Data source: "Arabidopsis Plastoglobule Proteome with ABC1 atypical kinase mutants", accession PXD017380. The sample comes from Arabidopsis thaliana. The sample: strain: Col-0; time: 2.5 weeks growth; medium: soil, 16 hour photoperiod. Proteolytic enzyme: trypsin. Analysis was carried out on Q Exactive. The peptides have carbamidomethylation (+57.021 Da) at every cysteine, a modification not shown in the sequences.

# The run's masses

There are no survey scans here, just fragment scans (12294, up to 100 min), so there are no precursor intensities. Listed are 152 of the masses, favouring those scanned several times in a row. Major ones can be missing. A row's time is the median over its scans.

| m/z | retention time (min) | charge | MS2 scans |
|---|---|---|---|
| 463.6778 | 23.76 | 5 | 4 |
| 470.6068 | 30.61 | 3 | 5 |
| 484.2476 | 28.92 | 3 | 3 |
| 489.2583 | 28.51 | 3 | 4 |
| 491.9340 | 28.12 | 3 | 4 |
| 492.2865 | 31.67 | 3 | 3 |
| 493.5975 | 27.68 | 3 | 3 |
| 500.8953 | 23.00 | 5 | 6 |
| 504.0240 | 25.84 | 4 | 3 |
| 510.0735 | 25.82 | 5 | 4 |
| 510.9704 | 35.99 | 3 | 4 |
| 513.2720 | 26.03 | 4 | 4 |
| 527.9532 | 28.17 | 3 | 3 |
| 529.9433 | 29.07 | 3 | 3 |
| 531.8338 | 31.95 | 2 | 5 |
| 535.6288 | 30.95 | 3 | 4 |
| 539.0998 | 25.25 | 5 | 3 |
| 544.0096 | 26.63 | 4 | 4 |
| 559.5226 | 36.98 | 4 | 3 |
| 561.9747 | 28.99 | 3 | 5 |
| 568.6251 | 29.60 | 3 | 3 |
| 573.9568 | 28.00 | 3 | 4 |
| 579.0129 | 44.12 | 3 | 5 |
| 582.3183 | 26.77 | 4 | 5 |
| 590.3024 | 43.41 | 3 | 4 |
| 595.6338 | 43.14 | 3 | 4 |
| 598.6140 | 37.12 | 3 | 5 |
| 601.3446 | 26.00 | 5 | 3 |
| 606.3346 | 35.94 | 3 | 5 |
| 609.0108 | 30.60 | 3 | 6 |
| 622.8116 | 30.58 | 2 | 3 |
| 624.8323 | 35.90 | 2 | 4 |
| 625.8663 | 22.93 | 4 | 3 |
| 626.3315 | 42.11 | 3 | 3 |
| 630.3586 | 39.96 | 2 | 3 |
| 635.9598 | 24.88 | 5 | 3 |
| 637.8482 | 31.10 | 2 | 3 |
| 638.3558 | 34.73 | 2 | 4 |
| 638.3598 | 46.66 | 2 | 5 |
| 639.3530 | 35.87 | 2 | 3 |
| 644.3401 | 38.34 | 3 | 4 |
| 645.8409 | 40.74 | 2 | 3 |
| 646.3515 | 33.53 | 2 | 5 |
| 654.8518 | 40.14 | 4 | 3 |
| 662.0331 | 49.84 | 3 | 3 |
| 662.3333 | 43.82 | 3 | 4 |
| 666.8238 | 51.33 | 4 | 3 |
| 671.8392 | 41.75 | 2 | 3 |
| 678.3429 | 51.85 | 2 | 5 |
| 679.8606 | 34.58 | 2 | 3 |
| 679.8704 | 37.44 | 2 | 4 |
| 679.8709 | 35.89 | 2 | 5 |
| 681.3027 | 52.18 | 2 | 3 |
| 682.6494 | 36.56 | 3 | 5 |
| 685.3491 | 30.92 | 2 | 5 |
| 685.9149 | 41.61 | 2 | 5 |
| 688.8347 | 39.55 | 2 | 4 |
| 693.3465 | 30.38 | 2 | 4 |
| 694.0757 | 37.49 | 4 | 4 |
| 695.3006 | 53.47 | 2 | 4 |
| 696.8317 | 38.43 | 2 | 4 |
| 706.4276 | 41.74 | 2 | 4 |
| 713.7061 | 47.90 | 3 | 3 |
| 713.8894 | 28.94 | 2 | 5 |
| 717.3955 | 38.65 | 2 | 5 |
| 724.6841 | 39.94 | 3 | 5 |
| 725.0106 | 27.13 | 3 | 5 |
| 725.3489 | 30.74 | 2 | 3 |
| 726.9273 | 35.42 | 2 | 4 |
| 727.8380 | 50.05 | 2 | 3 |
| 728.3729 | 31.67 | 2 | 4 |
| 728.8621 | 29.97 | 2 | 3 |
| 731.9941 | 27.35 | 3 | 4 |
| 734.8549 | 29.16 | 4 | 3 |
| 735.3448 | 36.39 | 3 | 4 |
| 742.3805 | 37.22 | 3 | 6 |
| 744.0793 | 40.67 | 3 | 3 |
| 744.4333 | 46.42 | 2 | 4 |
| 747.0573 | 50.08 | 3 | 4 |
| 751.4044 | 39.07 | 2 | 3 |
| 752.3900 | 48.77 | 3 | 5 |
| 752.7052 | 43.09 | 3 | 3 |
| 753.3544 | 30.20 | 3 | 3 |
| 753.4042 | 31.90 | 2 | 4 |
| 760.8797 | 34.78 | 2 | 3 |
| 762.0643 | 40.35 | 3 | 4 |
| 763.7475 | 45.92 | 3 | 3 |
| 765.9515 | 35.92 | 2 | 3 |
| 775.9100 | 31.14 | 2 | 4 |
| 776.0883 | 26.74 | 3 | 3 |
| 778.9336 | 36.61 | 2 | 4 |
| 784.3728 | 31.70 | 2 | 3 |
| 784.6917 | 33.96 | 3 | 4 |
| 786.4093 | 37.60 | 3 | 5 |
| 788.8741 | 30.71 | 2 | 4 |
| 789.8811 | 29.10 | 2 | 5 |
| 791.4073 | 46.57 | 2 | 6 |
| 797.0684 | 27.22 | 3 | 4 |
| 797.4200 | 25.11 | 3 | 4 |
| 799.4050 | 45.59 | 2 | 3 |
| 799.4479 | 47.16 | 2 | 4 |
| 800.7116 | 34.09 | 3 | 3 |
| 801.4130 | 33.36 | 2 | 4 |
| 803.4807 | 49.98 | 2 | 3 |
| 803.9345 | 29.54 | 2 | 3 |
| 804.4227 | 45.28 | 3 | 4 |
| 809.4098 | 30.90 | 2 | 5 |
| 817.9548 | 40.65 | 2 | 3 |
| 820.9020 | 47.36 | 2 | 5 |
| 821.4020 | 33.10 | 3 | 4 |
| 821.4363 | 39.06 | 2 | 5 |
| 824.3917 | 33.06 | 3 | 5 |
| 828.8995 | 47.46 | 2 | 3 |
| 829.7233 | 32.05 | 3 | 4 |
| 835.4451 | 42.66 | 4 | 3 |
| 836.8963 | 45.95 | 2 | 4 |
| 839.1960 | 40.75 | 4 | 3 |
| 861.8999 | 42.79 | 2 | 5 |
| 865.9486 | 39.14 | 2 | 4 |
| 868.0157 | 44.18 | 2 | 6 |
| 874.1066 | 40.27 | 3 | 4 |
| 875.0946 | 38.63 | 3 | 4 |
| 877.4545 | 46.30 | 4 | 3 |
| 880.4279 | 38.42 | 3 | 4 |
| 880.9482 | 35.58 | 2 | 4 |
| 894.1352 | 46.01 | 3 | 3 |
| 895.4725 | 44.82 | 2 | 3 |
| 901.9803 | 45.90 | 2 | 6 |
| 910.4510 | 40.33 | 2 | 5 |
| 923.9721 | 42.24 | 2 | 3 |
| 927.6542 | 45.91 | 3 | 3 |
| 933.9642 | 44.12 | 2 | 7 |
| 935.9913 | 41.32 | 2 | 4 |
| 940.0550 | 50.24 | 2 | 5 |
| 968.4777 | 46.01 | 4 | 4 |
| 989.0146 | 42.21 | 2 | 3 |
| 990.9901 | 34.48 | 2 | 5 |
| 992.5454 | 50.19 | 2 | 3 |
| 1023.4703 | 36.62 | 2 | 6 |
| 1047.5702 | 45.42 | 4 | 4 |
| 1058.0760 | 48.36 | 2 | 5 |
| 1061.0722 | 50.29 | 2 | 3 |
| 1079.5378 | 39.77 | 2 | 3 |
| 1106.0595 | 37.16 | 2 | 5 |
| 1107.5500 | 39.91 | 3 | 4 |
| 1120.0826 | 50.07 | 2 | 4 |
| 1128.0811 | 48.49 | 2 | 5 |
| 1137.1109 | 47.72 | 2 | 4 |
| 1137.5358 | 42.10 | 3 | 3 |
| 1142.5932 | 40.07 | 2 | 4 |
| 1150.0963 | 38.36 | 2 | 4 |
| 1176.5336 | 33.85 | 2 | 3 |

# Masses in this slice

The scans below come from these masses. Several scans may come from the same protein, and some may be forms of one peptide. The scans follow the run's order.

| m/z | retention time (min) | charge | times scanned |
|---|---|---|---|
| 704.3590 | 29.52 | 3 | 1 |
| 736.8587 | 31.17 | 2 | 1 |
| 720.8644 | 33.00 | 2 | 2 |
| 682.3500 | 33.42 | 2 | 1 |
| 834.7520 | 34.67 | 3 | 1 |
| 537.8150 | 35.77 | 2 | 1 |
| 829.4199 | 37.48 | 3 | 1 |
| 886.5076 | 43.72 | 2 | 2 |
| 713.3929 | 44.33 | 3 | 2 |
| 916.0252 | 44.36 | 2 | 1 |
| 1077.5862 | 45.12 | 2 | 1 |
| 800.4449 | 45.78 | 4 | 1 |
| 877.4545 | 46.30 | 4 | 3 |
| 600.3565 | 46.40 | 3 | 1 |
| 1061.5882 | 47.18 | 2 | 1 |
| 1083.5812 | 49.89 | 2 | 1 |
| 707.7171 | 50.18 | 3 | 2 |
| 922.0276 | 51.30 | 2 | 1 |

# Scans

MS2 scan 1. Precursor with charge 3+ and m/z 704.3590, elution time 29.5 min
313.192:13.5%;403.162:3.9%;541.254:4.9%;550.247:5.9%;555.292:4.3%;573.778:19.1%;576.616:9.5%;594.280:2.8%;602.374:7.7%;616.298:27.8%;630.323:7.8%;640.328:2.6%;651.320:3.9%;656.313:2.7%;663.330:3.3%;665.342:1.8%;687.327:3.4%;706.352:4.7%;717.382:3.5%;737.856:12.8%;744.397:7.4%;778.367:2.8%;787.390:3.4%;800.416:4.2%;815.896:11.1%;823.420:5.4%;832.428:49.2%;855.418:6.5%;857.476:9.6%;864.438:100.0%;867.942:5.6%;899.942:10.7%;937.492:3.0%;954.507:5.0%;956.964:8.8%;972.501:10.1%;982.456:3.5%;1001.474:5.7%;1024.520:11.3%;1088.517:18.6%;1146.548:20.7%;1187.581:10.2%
Suggested sequence: VVNAPGVTADVSH[Oxidation]MDTGAVVR
ID confidence: moderate, 65%
Lower-ranked matches: VVNAPGVTADVSHM[Oxidation]DTGAVVR (very weak, 35%)
Positional isomers that this scan does not fully resolve.
From: Malate dehydrogenase 2, peroxisomal (PMDH2, Q9ZP05)
Identified fragments (top candidate): 313.192 is b3+, 687.327 is y13++, 717.382 is y7+, 737.856 is y14++, 778.367 is y15-H2O++, 787.390 is y15++, 815.896 is y16++, 855.418 is y17-H2O++, 864.438 is y17++, 899.942 is y18++, 956.964 is y19++, 1001.474 is y9+, 1088.517 is y10+, 1187.581 is y11+

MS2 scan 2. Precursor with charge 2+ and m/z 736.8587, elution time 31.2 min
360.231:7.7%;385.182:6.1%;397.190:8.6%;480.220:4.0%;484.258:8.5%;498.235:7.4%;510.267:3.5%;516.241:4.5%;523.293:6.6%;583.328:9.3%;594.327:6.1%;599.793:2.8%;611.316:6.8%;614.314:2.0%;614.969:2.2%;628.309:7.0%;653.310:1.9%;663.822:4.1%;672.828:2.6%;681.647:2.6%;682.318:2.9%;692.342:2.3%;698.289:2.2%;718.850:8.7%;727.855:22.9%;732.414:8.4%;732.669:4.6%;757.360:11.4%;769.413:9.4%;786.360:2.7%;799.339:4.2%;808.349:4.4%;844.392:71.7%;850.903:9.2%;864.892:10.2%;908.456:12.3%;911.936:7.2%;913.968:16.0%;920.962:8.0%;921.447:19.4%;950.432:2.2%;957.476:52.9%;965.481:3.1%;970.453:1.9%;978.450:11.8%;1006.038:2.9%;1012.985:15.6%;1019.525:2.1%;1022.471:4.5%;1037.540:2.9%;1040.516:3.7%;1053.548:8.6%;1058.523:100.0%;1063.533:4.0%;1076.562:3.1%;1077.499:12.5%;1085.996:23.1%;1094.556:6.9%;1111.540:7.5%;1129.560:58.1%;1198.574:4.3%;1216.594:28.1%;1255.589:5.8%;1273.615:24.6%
Suggested sequence: AGAGSATLSM[Dioxidation]AYAAAK
ID confidence: strong, 90%
Lower-ranked matches: nothing close
From: Malate dehydrogenase 2, peroxisomal (PMDH2, Q9ZP05)
Identified fragments: 360.231 is y4+, 397.190 is b6-H2O+, 498.235 is b7-H2O+, 516.241 is b7+, 523.293 is y5+, 594.327 is y6+, 599.793 is y12-H2O++, 611.316 is b8-H2O+, 628.309 is y13-H2O++, 663.822 is y14-H2O++, 672.828 is y14++, 692.342 is y15-H2O++, 727.855 is precursor-H2O++, 757.360 is y7+, 844.392 is y8+, 950.432 is b11+, 957.476 is y9+, 1040.516 is y10-H2O+, 1058.523 is y10+, 1111.540 is y11-H2O+, 1129.560 is y11+, 1198.574 is y12-H2O+, 1216.594 is y12+, 1273.615 is y13+

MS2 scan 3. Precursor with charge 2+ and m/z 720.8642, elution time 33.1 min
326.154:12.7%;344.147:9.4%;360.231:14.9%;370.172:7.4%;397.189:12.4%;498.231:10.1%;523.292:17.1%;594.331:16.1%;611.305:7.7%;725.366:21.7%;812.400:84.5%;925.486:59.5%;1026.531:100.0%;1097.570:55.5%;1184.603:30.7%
Relative to scan 2, this peptide measures about 31.99 Da lighter. Recurring here: that scan's y4+, y5+ and y6+. Moved by the same mass: that scan's y7+ to 725.366, y8+ to 812.400, y9+ to 925.486, y10+ to 1026.531, y11+ to 1097.570.
Suggested sequence: AGAGSATLSMAYAAAK
ID confidence: very strong, 99%
Lower-ranked matches: nothing close
From: Malate dehydrogenase 2, peroxisomal (PMDH2, Q9ZP05)
Identified fragments: 360.231 is y4+, 397.189 is b6-H2O+, 498.231 is b7-H2O+, 523.292 is y5+, 594.331 is y6+, 725.366 is y7+, 812.400 is y8+, 925.486 is y9+, 1026.531 is y10+, 1097.570 is y11+, 1184.603 is y12+

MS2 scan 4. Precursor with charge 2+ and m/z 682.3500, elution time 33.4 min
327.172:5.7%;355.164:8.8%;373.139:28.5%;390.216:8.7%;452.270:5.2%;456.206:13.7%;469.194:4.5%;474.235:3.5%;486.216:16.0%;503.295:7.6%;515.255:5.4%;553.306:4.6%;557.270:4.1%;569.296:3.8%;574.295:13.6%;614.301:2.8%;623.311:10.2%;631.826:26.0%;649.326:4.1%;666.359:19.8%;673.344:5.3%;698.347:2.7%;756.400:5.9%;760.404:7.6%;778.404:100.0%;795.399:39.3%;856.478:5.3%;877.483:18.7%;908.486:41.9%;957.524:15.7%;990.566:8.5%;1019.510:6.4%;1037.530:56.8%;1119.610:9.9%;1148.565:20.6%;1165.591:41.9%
Suggested sequence: TPQEIEYLTNR
ID confidence: very strong, 99%
Lower-ranked matches: nothing close
From: Malate dehydrogenase 2, peroxisomal (PMDH2, Q9ZP05)
Identified fragments: 327.172 is b3+, 355.164 is internal PQE, 503.295 is y4+, 569.296 is b5+, 574.295 is y9-H2O++, 623.311 is y10-NH3++, 631.826 is y10++, 666.359 is y5+, 673.344 is precursor-H2O++, 795.399 is y6+, 908.486 is y7+, 1037.530 is y8+, 1148.565 is y9-NH3+, 1165.591 is y9+

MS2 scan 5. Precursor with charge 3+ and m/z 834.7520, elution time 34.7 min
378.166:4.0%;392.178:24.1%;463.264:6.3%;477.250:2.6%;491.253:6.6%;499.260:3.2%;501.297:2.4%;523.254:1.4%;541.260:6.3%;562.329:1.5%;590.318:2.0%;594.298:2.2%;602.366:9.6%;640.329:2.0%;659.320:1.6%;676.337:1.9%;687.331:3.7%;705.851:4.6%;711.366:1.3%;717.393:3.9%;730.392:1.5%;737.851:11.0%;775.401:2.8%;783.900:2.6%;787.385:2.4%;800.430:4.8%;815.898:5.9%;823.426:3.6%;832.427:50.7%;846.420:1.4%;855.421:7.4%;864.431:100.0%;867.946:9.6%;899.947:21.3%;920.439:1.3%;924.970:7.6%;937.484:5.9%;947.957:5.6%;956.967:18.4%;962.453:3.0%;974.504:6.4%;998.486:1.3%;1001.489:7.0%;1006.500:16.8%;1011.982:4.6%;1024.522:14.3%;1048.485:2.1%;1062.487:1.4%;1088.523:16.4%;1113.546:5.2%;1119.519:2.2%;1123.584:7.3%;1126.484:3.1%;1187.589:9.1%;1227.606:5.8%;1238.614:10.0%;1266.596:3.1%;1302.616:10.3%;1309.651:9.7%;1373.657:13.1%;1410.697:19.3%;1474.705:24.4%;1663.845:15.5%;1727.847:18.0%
Suggested sequence: LYDVVNAPGVTADVSHM[Oxidation]DTGAVVR
ID confidence: weak, 50%
Lower-ranked matches: LYDVVNAPGVTADVSH[Oxidation]MDTGAVVR (weak, 50%)
Positional isomers that this scan does not fully resolve.
From: Malate dehydrogenase 2, peroxisomal (PMDH2, Q9ZP05)
Identified fragments (top candidate): 378.166 is internal YDV, 491.253 is b4+, 541.260 is internal PGVTAD, 562.329 is a5+, 590.318 is b5+, 594.298 is y11++, 602.366 is y6+, 687.331 is y13++, 705.851 is y14-CH4SO++, 717.393 is y7+, 737.851 is y14++, 775.401 is b7+, 783.900 is y16-CH4SO++, 787.385 is y15++, 800.430 is y8-CH4SO+, 815.898 is y16++, 846.420 is y8-H2O+, 855.421 is b8-NH3+, 864.431 is y8+, 867.946 is y18-CH4SO++, 899.947 is y18++, 924.970 is y19-CH4SO++, 937.484 is y9-CH4SO+, 947.957 is y19-H2O++, 956.967 is y19++, 974.504 is y20-CH4SO++, 1001.489 is y9+, 1006.500 is y20++, 1024.522 is y10-CH4SO+, 1088.523 is y10+, 1113.546 is y22++, 1123.584 is y11-CH4SO+, 1187.589 is y11+, 1238.614 is y12-CH4SO+, 1302.616 is y12+, 1309.651 is y13-CH4SO+, 1373.657 is y13+, 1410.697 is y14-CH4SO+, 1474.705 is y14+, 1663.845 is y17-CH4SO+, 1727.847 is y17+

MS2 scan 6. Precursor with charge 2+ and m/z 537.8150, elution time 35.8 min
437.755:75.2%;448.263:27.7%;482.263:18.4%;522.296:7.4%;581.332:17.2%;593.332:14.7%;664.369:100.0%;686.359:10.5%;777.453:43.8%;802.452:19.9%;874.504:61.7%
Suggested sequence: TVPIAAEVFK
ID confidence: very strong, 99%
Lower-ranked matches: nothing close
From: Malate dehydrogenase 2, peroxisomal (PMDH2, Q9ZP05) (or a close relative)
Identified fragments: 437.755 is y8++, 482.263 is internal PIAAE, 522.296 is y4+, 581.332 is internal PIAAEV, 593.332 is y5+, 664.369 is y6+, 777.453 is y7+, 874.504 is y8+

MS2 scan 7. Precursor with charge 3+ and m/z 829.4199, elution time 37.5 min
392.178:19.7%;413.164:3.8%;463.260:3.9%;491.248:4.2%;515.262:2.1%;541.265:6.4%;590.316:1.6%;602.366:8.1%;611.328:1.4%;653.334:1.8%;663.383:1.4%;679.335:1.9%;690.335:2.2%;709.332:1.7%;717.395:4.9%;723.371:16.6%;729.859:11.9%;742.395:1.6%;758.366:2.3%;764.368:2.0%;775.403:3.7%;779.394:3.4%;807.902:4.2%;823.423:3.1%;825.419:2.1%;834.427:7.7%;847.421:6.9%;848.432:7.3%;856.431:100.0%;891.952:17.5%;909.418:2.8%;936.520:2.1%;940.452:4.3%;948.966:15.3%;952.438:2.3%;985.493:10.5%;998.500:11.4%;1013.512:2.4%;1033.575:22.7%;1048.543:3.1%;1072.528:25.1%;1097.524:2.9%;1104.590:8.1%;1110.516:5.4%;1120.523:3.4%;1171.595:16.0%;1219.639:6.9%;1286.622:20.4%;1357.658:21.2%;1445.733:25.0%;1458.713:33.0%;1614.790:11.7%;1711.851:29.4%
Suggested sequence: LYDVVNAPGVTADVSHMDTGAVVR
ID confidence: very strong, 99%
Lower-ranked matches: nothing close
From: Malate dehydrogenase 2, peroxisomal (PMDH2, Q9ZP05)
Identified fragments: 392.178 is b3+, 463.260 is a4+, 491.248 is b4+, 541.265 is internal PGVTAD, 590.316 is b5+, 602.366 is y6+, 679.335 is y13++, 717.395 is y7+, 729.859 is y14++, 758.366 is b7-NH3+, 775.403 is b7+, 779.394 is y15++, 807.902 is y16++, 823.423 is precursor-H2O+++, 847.421 is y17-H2O++, 848.432 is y8+, 856.431 is y17++, 891.952 is y18++, 940.452 is y19-NH3++, 948.966 is y19++, 985.493 is y9+, 998.500 is y20++, 1072.528 is y10+, 1171.595 is y11+, 1286.622 is y12+, 1357.658 is y13+, 1458.713 is y14+, 1614.790 is y16+, 1711.851 is y17+

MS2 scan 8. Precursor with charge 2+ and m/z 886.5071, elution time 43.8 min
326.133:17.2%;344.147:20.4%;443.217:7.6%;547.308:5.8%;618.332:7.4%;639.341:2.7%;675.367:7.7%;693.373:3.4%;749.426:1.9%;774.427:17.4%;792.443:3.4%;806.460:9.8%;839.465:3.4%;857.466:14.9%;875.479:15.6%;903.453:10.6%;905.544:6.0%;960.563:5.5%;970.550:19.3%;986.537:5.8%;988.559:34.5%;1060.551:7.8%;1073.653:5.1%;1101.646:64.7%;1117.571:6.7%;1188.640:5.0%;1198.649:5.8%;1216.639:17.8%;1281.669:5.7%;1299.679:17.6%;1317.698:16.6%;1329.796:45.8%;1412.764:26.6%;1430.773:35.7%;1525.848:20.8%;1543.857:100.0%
Suggested sequence: EVDVPVVGGHAGVTILPL
ID confidence: very strong, 99%
Lower-ranked matches: nothing close
From: Malate dehydrogenase 2, peroxisomal (PMDH2, Q9ZP05)
Identified fragments: 344.147 is b3+, 443.217 is b4+, 639.341 is b6+, 1060.551 is b11+, 1117.571 is b12+, 1188.640 is a13+, 1216.639 is b13+, 1299.679 is b14-H2O+, 1317.698 is b14+, 1329.796 is y14+, 1412.764 is b15-H2O+, 1430.773 is b15+, 1525.848 is b16-H2O+, 1543.857 is b16+

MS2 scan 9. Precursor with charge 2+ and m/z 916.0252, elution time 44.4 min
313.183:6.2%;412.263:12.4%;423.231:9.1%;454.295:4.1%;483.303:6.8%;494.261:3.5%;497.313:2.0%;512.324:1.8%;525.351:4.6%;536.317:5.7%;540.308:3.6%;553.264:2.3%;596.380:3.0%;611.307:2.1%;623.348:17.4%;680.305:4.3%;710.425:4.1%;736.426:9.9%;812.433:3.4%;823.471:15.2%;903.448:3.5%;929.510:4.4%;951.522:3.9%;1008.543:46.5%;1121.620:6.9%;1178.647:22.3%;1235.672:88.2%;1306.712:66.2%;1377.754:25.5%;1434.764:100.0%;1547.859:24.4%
Suggested sequence: VAILGAAGGIGQSLSLLM[Dioxidation]K
ID confidence: strong, 85%
Lower-ranked matches: something else (very weak, 15%)
From: Malate dehydrogenase 2, peroxisomal (PMDH2, Q9ZP05)
Identified fragments: 423.231 is y3+, 454.295 is b5+, 525.351 is b6+, 536.317 is y4+, 596.380 is b7+, 623.348 is y5+, 710.425 is b9+, 736.426 is y6+, 823.471 is y7+, 951.522 is y8+, 1008.543 is y9+, 1121.620 is y10+, 1178.647 is y11+, 1235.672 is y12+, 1306.712 is y13+, 1377.754 is y14+, 1434.764 is y15+, 1547.859 is y16+

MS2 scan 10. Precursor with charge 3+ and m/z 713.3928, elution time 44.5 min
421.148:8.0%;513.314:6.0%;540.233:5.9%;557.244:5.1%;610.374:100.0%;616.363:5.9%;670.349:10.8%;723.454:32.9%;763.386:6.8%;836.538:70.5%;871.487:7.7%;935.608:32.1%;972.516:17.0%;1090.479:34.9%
Suggested sequence: QLEDALTGM[Oxidation]DLVIIPAGIPR
ID confidence: strong, 90%
Lower-ranked matches: nothing close
From: Malate dehydrogenase 2, peroxisomal (PMDH2, Q9ZP05)
Identified fragments: 513.314 is y5+, 540.233 is b5-NH3+, 610.374 is y6+, 670.349 is b6+, 723.454 is y7+, 836.538 is y8+, 935.608 is y9+, 1090.479 is b10+

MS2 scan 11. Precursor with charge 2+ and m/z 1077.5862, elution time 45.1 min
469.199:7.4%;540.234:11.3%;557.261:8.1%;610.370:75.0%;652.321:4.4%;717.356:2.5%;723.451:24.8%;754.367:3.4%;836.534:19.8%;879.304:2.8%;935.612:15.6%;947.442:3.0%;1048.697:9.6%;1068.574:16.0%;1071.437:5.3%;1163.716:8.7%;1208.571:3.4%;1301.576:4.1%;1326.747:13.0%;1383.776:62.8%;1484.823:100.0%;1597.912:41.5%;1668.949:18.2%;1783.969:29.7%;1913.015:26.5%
Against scan 10, the neutral mass is about 16.00 Da heavier. Shared peaks include scan 10's y6+, y7+, y8+ and y9+.
Suggested sequence: QLEDALTGM[Dioxidation]DLVIIPAGIPR
ID confidence: strong, 90%
Lower-ranked matches: nothing close
From: Malate dehydrogenase 2, peroxisomal (PMDH2, Q9ZP05)
Identified fragments: 469.199 is b4-NH3+, 540.234 is b5-NH3+, 557.261 is b5+, 610.370 is y6+, 652.321 is b6-H2O+, 723.451 is y7+, 754.367 is b7-NH3+, 836.534 is y8+, 935.612 is y9+, 1048.697 is y10+, 1068.574 is precursor-H2O++, 1163.716 is y11+, 1301.576 is b12-NH3+, 1326.747 is y12+, 1383.776 is y13+, 1484.823 is y14+, 1597.912 is y15+, 1668.949 is y16+, 1783.969 is y17+, 1913.015 is y18+

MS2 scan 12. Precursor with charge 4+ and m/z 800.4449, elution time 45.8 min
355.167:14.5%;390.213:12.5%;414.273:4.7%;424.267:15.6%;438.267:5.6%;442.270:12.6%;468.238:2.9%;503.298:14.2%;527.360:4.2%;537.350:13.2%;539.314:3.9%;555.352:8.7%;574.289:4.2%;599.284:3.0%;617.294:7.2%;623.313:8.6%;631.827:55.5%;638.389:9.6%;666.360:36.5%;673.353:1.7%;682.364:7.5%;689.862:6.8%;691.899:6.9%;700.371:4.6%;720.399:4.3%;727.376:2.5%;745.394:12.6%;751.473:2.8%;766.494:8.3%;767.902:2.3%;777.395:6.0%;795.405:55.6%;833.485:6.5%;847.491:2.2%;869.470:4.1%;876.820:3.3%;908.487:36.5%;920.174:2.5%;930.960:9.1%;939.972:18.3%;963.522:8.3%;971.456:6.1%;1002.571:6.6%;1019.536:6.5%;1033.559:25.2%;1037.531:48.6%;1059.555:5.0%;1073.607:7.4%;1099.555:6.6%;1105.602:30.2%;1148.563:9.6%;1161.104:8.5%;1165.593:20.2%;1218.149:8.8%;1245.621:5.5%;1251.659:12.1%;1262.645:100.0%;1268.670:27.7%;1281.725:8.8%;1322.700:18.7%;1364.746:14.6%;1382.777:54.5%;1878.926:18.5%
Against scan 4, the neutral mass is about 1835.07 Da heavier. Shared peaks include that scan's y4+, y5+, y6+, y7+, y8+, y9+ and y10++.
Suggested sequence: AGVTILPLLSQVKPPSSFTPQEIEYLTNR
ID confidence: strong, 90%
Lower-ranked matches: nothing close
From: Malate dehydrogenase 2, peroxisomal (PMDH2, Q9ZP05)
Identified fragments: 355.167 is internal PQE, 390.213 is y3+, 414.273 is a5+, 442.270 is b5+, 503.298 is y4+, 527.360 is a6+, 537.350 is b6-H2O+, 555.352 is b6+, 574.289 is y9-H2O++, 617.294 is internal PPSSFT, 623.313 is y10-NH3++, 631.827 is y10++, 638.389 is internal PLLSQV, 666.360 is y5+, 673.353 is y11-H2O++, 745.394 is y19+++, 777.395 is y6-H2O+, 795.405 is y6+, 908.487 is y7+, 930.960 is y16-H2O++, 939.972 is y16++, 1019.536 is y8-H2O+, 1037.531 is y8+, 1148.563 is y9-NH3+, 1161.104 is y20++, 1165.593 is y9+, 1245.621 is y10-NH3+, 1262.645 is y10+, 1322.700 is y23++, 1878.926 is y16+

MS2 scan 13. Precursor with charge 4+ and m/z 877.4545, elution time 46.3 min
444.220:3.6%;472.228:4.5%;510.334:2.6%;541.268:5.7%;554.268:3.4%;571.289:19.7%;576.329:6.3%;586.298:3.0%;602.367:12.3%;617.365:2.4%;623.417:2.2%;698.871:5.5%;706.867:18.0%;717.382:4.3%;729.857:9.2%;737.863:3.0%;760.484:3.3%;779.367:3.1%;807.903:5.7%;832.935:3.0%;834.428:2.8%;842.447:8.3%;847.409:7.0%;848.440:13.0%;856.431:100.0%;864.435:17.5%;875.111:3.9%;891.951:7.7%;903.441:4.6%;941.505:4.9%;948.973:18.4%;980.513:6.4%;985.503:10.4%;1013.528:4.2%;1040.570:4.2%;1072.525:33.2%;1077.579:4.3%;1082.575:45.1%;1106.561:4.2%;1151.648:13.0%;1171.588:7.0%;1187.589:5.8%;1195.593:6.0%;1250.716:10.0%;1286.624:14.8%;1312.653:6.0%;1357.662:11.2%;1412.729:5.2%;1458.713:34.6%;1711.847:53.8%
Against scan 7, the neutral mass is about 1020.55 Da heavier. Recurring here: that scan's y13+, y14+, y14++, y16++, y17+, y17++, y18++ and y19++. Moved by the same mass: that scan's b3+ to 1412.729 (b12+ here).
Suggested sequence: M[Oxidation]NPLVSLLHLYDVVNAPGVTADVSHMDTGAVVR
ID confidence: very strong, 99%
Lower-ranked matches: nothing close
From: Malate dehydrogenase 2, peroxisomal (PMDH2, Q9ZP05)
Identified fragments: 472.228 is b4+, 510.334 is internal PLVSL, 541.268 is internal PGVTAD, 554.268 is b5-NH3+, 571.289 is b5+, 586.298 is y11++, 602.367 is y6+, 623.417 is internal PLVSLL, 706.867 is b12++, 717.382 is y7+, 729.857 is y14++, 807.903 is y16++, 848.440 is y8+, 856.431 is y17++, 875.111 is y25+++, 891.951 is y18++, 948.973 is y19++, 985.503 is y9+, 1072.525 is y10+, 1082.575 is y31+++, 1171.588 is y11+, 1286.624 is y12+, 1357.662 is y13+, 1412.729 is b12+, 1458.713 is y14+, 1711.847 is y17+

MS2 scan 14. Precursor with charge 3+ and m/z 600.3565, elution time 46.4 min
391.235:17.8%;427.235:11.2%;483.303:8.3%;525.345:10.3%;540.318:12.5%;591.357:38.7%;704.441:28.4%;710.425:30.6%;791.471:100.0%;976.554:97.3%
Compared with scan 9, this peptide measures about 31.99 Da lighter. Recurring here: scan 9's b6+ and b9+. Moved by the same mass: scan 9's y3+ to 391.235, y5+ to 591.357, y6+ to 704.441, y7+ to 791.471, y9+ to 976.554.
Suggested sequence: VAILGAAGGIGQSLSLLMK
ID confidence: strong, 90%
Lower-ranked matches: nothing close
From: Malate dehydrogenase 2, peroxisomal (PMDH2, Q9ZP05)
Identified fragments: 391.235 is y3+, 525.345 is b6+, 591.357 is y5+, 704.441 is y6+, 710.425 is b9+, 791.471 is y7+, 976.554 is y9+

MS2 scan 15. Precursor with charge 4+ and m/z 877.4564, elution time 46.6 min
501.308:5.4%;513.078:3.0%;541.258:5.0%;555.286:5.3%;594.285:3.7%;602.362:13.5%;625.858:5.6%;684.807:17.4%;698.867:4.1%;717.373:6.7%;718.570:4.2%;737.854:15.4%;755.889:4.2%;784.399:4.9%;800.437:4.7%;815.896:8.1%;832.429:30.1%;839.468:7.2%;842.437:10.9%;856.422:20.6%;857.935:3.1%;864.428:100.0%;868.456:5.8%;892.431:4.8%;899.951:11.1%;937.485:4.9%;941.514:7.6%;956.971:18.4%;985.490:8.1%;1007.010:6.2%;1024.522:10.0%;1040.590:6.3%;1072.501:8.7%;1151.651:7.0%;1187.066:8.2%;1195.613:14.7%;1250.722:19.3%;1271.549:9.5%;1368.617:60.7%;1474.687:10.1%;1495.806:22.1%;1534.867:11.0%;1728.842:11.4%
Suggested sequence: MNPLVSLLHLYDVVNAPGVTADVSHM[Oxidation]DTGAVVR
ID confidence: strong, 90%
Lower-ranked matches: nothing close
From: Malate dehydrogenase 2, peroxisomal (PMDH2, Q9ZP05)
Identified fragments: 501.308 is y5+, 541.258 is internal PGVTAD, 555.286 is b5+, 594.285 is y11++, 602.362 is y6+, 698.867 is b12++, 737.854 is y14++, 815.896 is y16++, 864.428 is y8+, 899.951 is y18++, 937.485 is y9-CH4SO+, 956.971 is y19++, 1024.522 is y10-CH4SO+, 1474.687 is y14+, 1495.806 is b13+

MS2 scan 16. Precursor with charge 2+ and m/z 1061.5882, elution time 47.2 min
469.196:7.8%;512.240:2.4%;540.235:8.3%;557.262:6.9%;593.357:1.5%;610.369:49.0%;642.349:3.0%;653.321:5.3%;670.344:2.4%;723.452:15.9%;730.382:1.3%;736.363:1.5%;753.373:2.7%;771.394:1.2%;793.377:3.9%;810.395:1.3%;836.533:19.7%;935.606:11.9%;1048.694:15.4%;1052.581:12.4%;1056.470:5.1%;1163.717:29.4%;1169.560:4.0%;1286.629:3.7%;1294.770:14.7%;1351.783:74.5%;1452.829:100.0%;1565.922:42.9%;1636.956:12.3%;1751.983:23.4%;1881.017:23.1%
Against scan 10, this peptide measures about 15.99 Da lighter. The peaks in common include scan 10's b6+, y6+, y7+, y8+ and y9+.
Suggested sequence: QLEDALTGMDLVIIPAGIPR
ID confidence: very strong, 99%
Lower-ranked matches: nothing close
From: Malate dehydrogenase 2, peroxisomal (PMDH2, Q9ZP05)
Identified fragments: 469.196 is b4-NH3+, 540.235 is b5-NH3+, 557.262 is b5+, 610.369 is y6+, 642.349 is a6+, 653.321 is b6-NH3+, 670.344 is b6+, 723.452 is y7+, 753.373 is b7-H2O+, 771.394 is b7+, 810.395 is b8-H2O+, 836.533 is y8+, 935.606 is y9+, 1048.694 is y10+, 1052.581 is precursor-H2O++, 1056.470 is b10-H2O+, 1163.717 is y11+, 1169.560 is b11-H2O+, 1286.629 is b12+, 1294.770 is y12+, 1351.783 is y13+, 1452.829 is y14+, 1565.922 is y15+, 1636.956 is y16+, 1751.983 is y17+, 1881.017 is y18+

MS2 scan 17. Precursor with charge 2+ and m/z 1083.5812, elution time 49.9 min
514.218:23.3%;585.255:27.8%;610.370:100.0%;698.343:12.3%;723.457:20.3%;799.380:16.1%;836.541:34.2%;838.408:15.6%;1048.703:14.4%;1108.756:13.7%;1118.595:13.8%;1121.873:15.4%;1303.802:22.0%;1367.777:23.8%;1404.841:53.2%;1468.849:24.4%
Suggested sequence: [Formyl]-QLEDALTGM[Oxidation]DLVIIPAGIPR
ID confidence: weak, 40%
Lower-ranked matches: something else (weak, 60%)
From: Malate dehydrogenase 2, peroxisomal (PMDH2, Q9ZP05), if the peptide is right
Identified fragments: 514.218 is b4+, 585.255 is b5+, 610.370 is y6+, 698.343 is b6+, 723.457 is y7+, 799.380 is b7+, 836.541 is y8+, 838.408 is b8-H2O+, 1048.703 is y10+, 1367.777 is y13+

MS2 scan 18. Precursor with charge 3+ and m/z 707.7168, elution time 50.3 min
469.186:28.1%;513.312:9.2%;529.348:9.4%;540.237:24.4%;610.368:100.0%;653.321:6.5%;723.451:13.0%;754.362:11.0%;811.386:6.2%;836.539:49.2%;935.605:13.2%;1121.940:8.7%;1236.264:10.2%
Compared with scan 10, the neutral mass is about 17.03 Da lighter. The peaks in common include that scan's y5+, y6+, y7+, y8+ and y9+. Shifted by that mass: scan 10's b6+ to 653.321.
Suggested sequence: [Gln->pyro-Glu]-QLEDALTGM[Oxidation]DLVIIPAGIPR
ID confidence: very strong, 99%
Lower-ranked matches: nothing close
From: Malate dehydrogenase 2, peroxisomal (PMDH2, Q9ZP05)
Identified fragments: 469.186 is b4+, 513.312 is y5+, 540.237 is b5+, 610.368 is y6+, 653.321 is b6+, 723.451 is y7+, 754.362 is b7+, 811.386 is b8+, 836.539 is y8+, 935.605 is y9+

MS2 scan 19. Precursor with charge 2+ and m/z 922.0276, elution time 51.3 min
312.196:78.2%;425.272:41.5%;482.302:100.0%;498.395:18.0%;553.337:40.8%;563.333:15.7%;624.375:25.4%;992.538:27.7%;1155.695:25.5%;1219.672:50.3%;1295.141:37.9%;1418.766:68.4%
Suggested sequence: [Formyl]-VAILGAAGGIGQSLSLLM[Oxidation]K
ID confidence: weak, 40%
Lower-ranked matches: something else (weak, 60%)
From: Malate dehydrogenase 2, peroxisomal (PMDH2, Q9ZP05), if the peptide is right
Identified fragments: 312.196 is b3+, 425.272 is b4+, 482.302 is b5+, 553.337 is b6+, 624.375 is b7+, 992.538 is y9+, 1219.672 is y12+, 1418.766 is y15+

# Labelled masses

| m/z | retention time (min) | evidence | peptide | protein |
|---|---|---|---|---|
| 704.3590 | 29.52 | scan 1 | VVNAPGVTADVSH[Oxidation]MDTGAVVR (site uncertain) | PMDH2 |
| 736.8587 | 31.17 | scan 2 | AGAGSATLSM[Dioxidation]AYAAAK | PMDH2 |
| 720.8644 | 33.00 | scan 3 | AGAGSATLSMAYAAAK | PMDH2 |
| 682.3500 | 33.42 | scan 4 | TPQEIEYLTNR | PMDH2 |
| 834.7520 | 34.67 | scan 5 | LYDVVNAPGVTADVSHM[Oxidation]DTGAVVR (site uncertain) | PMDH2 |
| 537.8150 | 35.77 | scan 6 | TVPIAAEVFK | PMDH2 (or a close relative) |
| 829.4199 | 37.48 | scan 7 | LYDVVNAPGVTADVSHMDTGAVVR | PMDH2 |
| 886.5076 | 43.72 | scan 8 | EVDVPVVGGHAGVTILPL | PMDH2 |
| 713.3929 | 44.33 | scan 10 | QLEDALTGM[Oxidation]DLVIIPAGIPR | PMDH2 |
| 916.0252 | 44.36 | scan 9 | VAILGAAGGIGQSLSLLM[Dioxidation]K | PMDH2 |
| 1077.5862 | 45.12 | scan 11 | QLEDALTGM[Dioxidation]DLVIIPAGIPR | PMDH2 |
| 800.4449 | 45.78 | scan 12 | AGVTILPLLSQVKPPSSFTPQEIEYLTNR | PMDH2 |
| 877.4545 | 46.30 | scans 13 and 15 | M[Oxidation]NPLVSLLHLYDVVNAPGVTADVSHMDTGAVVR | PMDH2 |
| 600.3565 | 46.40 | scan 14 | VAILGAAGGIGQSLSLLMK | PMDH2 |
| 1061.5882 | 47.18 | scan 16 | QLEDALTGMDLVIIPAGIPR | PMDH2 |
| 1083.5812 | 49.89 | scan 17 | [Formyl]-QLEDALTGM[Oxidation]DLVIIPAGIPR (only a guess) | PMDH2, if the peptide is right |
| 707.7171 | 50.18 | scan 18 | [Gln->pyro-Glu]-QLEDALTGM[Oxidation]DLVIIPAGIPR | PMDH2 |
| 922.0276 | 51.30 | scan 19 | [Formyl]-VAILGAAGGIGQSLSLLM[Oxidation]K (only a guess) | PMDH2, if the peptide is right |

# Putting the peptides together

- Scans 1, 2, 3, 4, 5, 6, 7, 8, 9, 10, 11, 12, 13, 14, 15, 16 and 18: 10 peptides of Malate dehydrogenase 2, peroxisomal (PMDH2, Q9ZP05). These scans cover residues 45-96, 103-122, 165-174, 209-247 and 260-275 of its 354 residues. 1 of the peptides could also come from a close relative. Scans 17 and 19 may belong here too.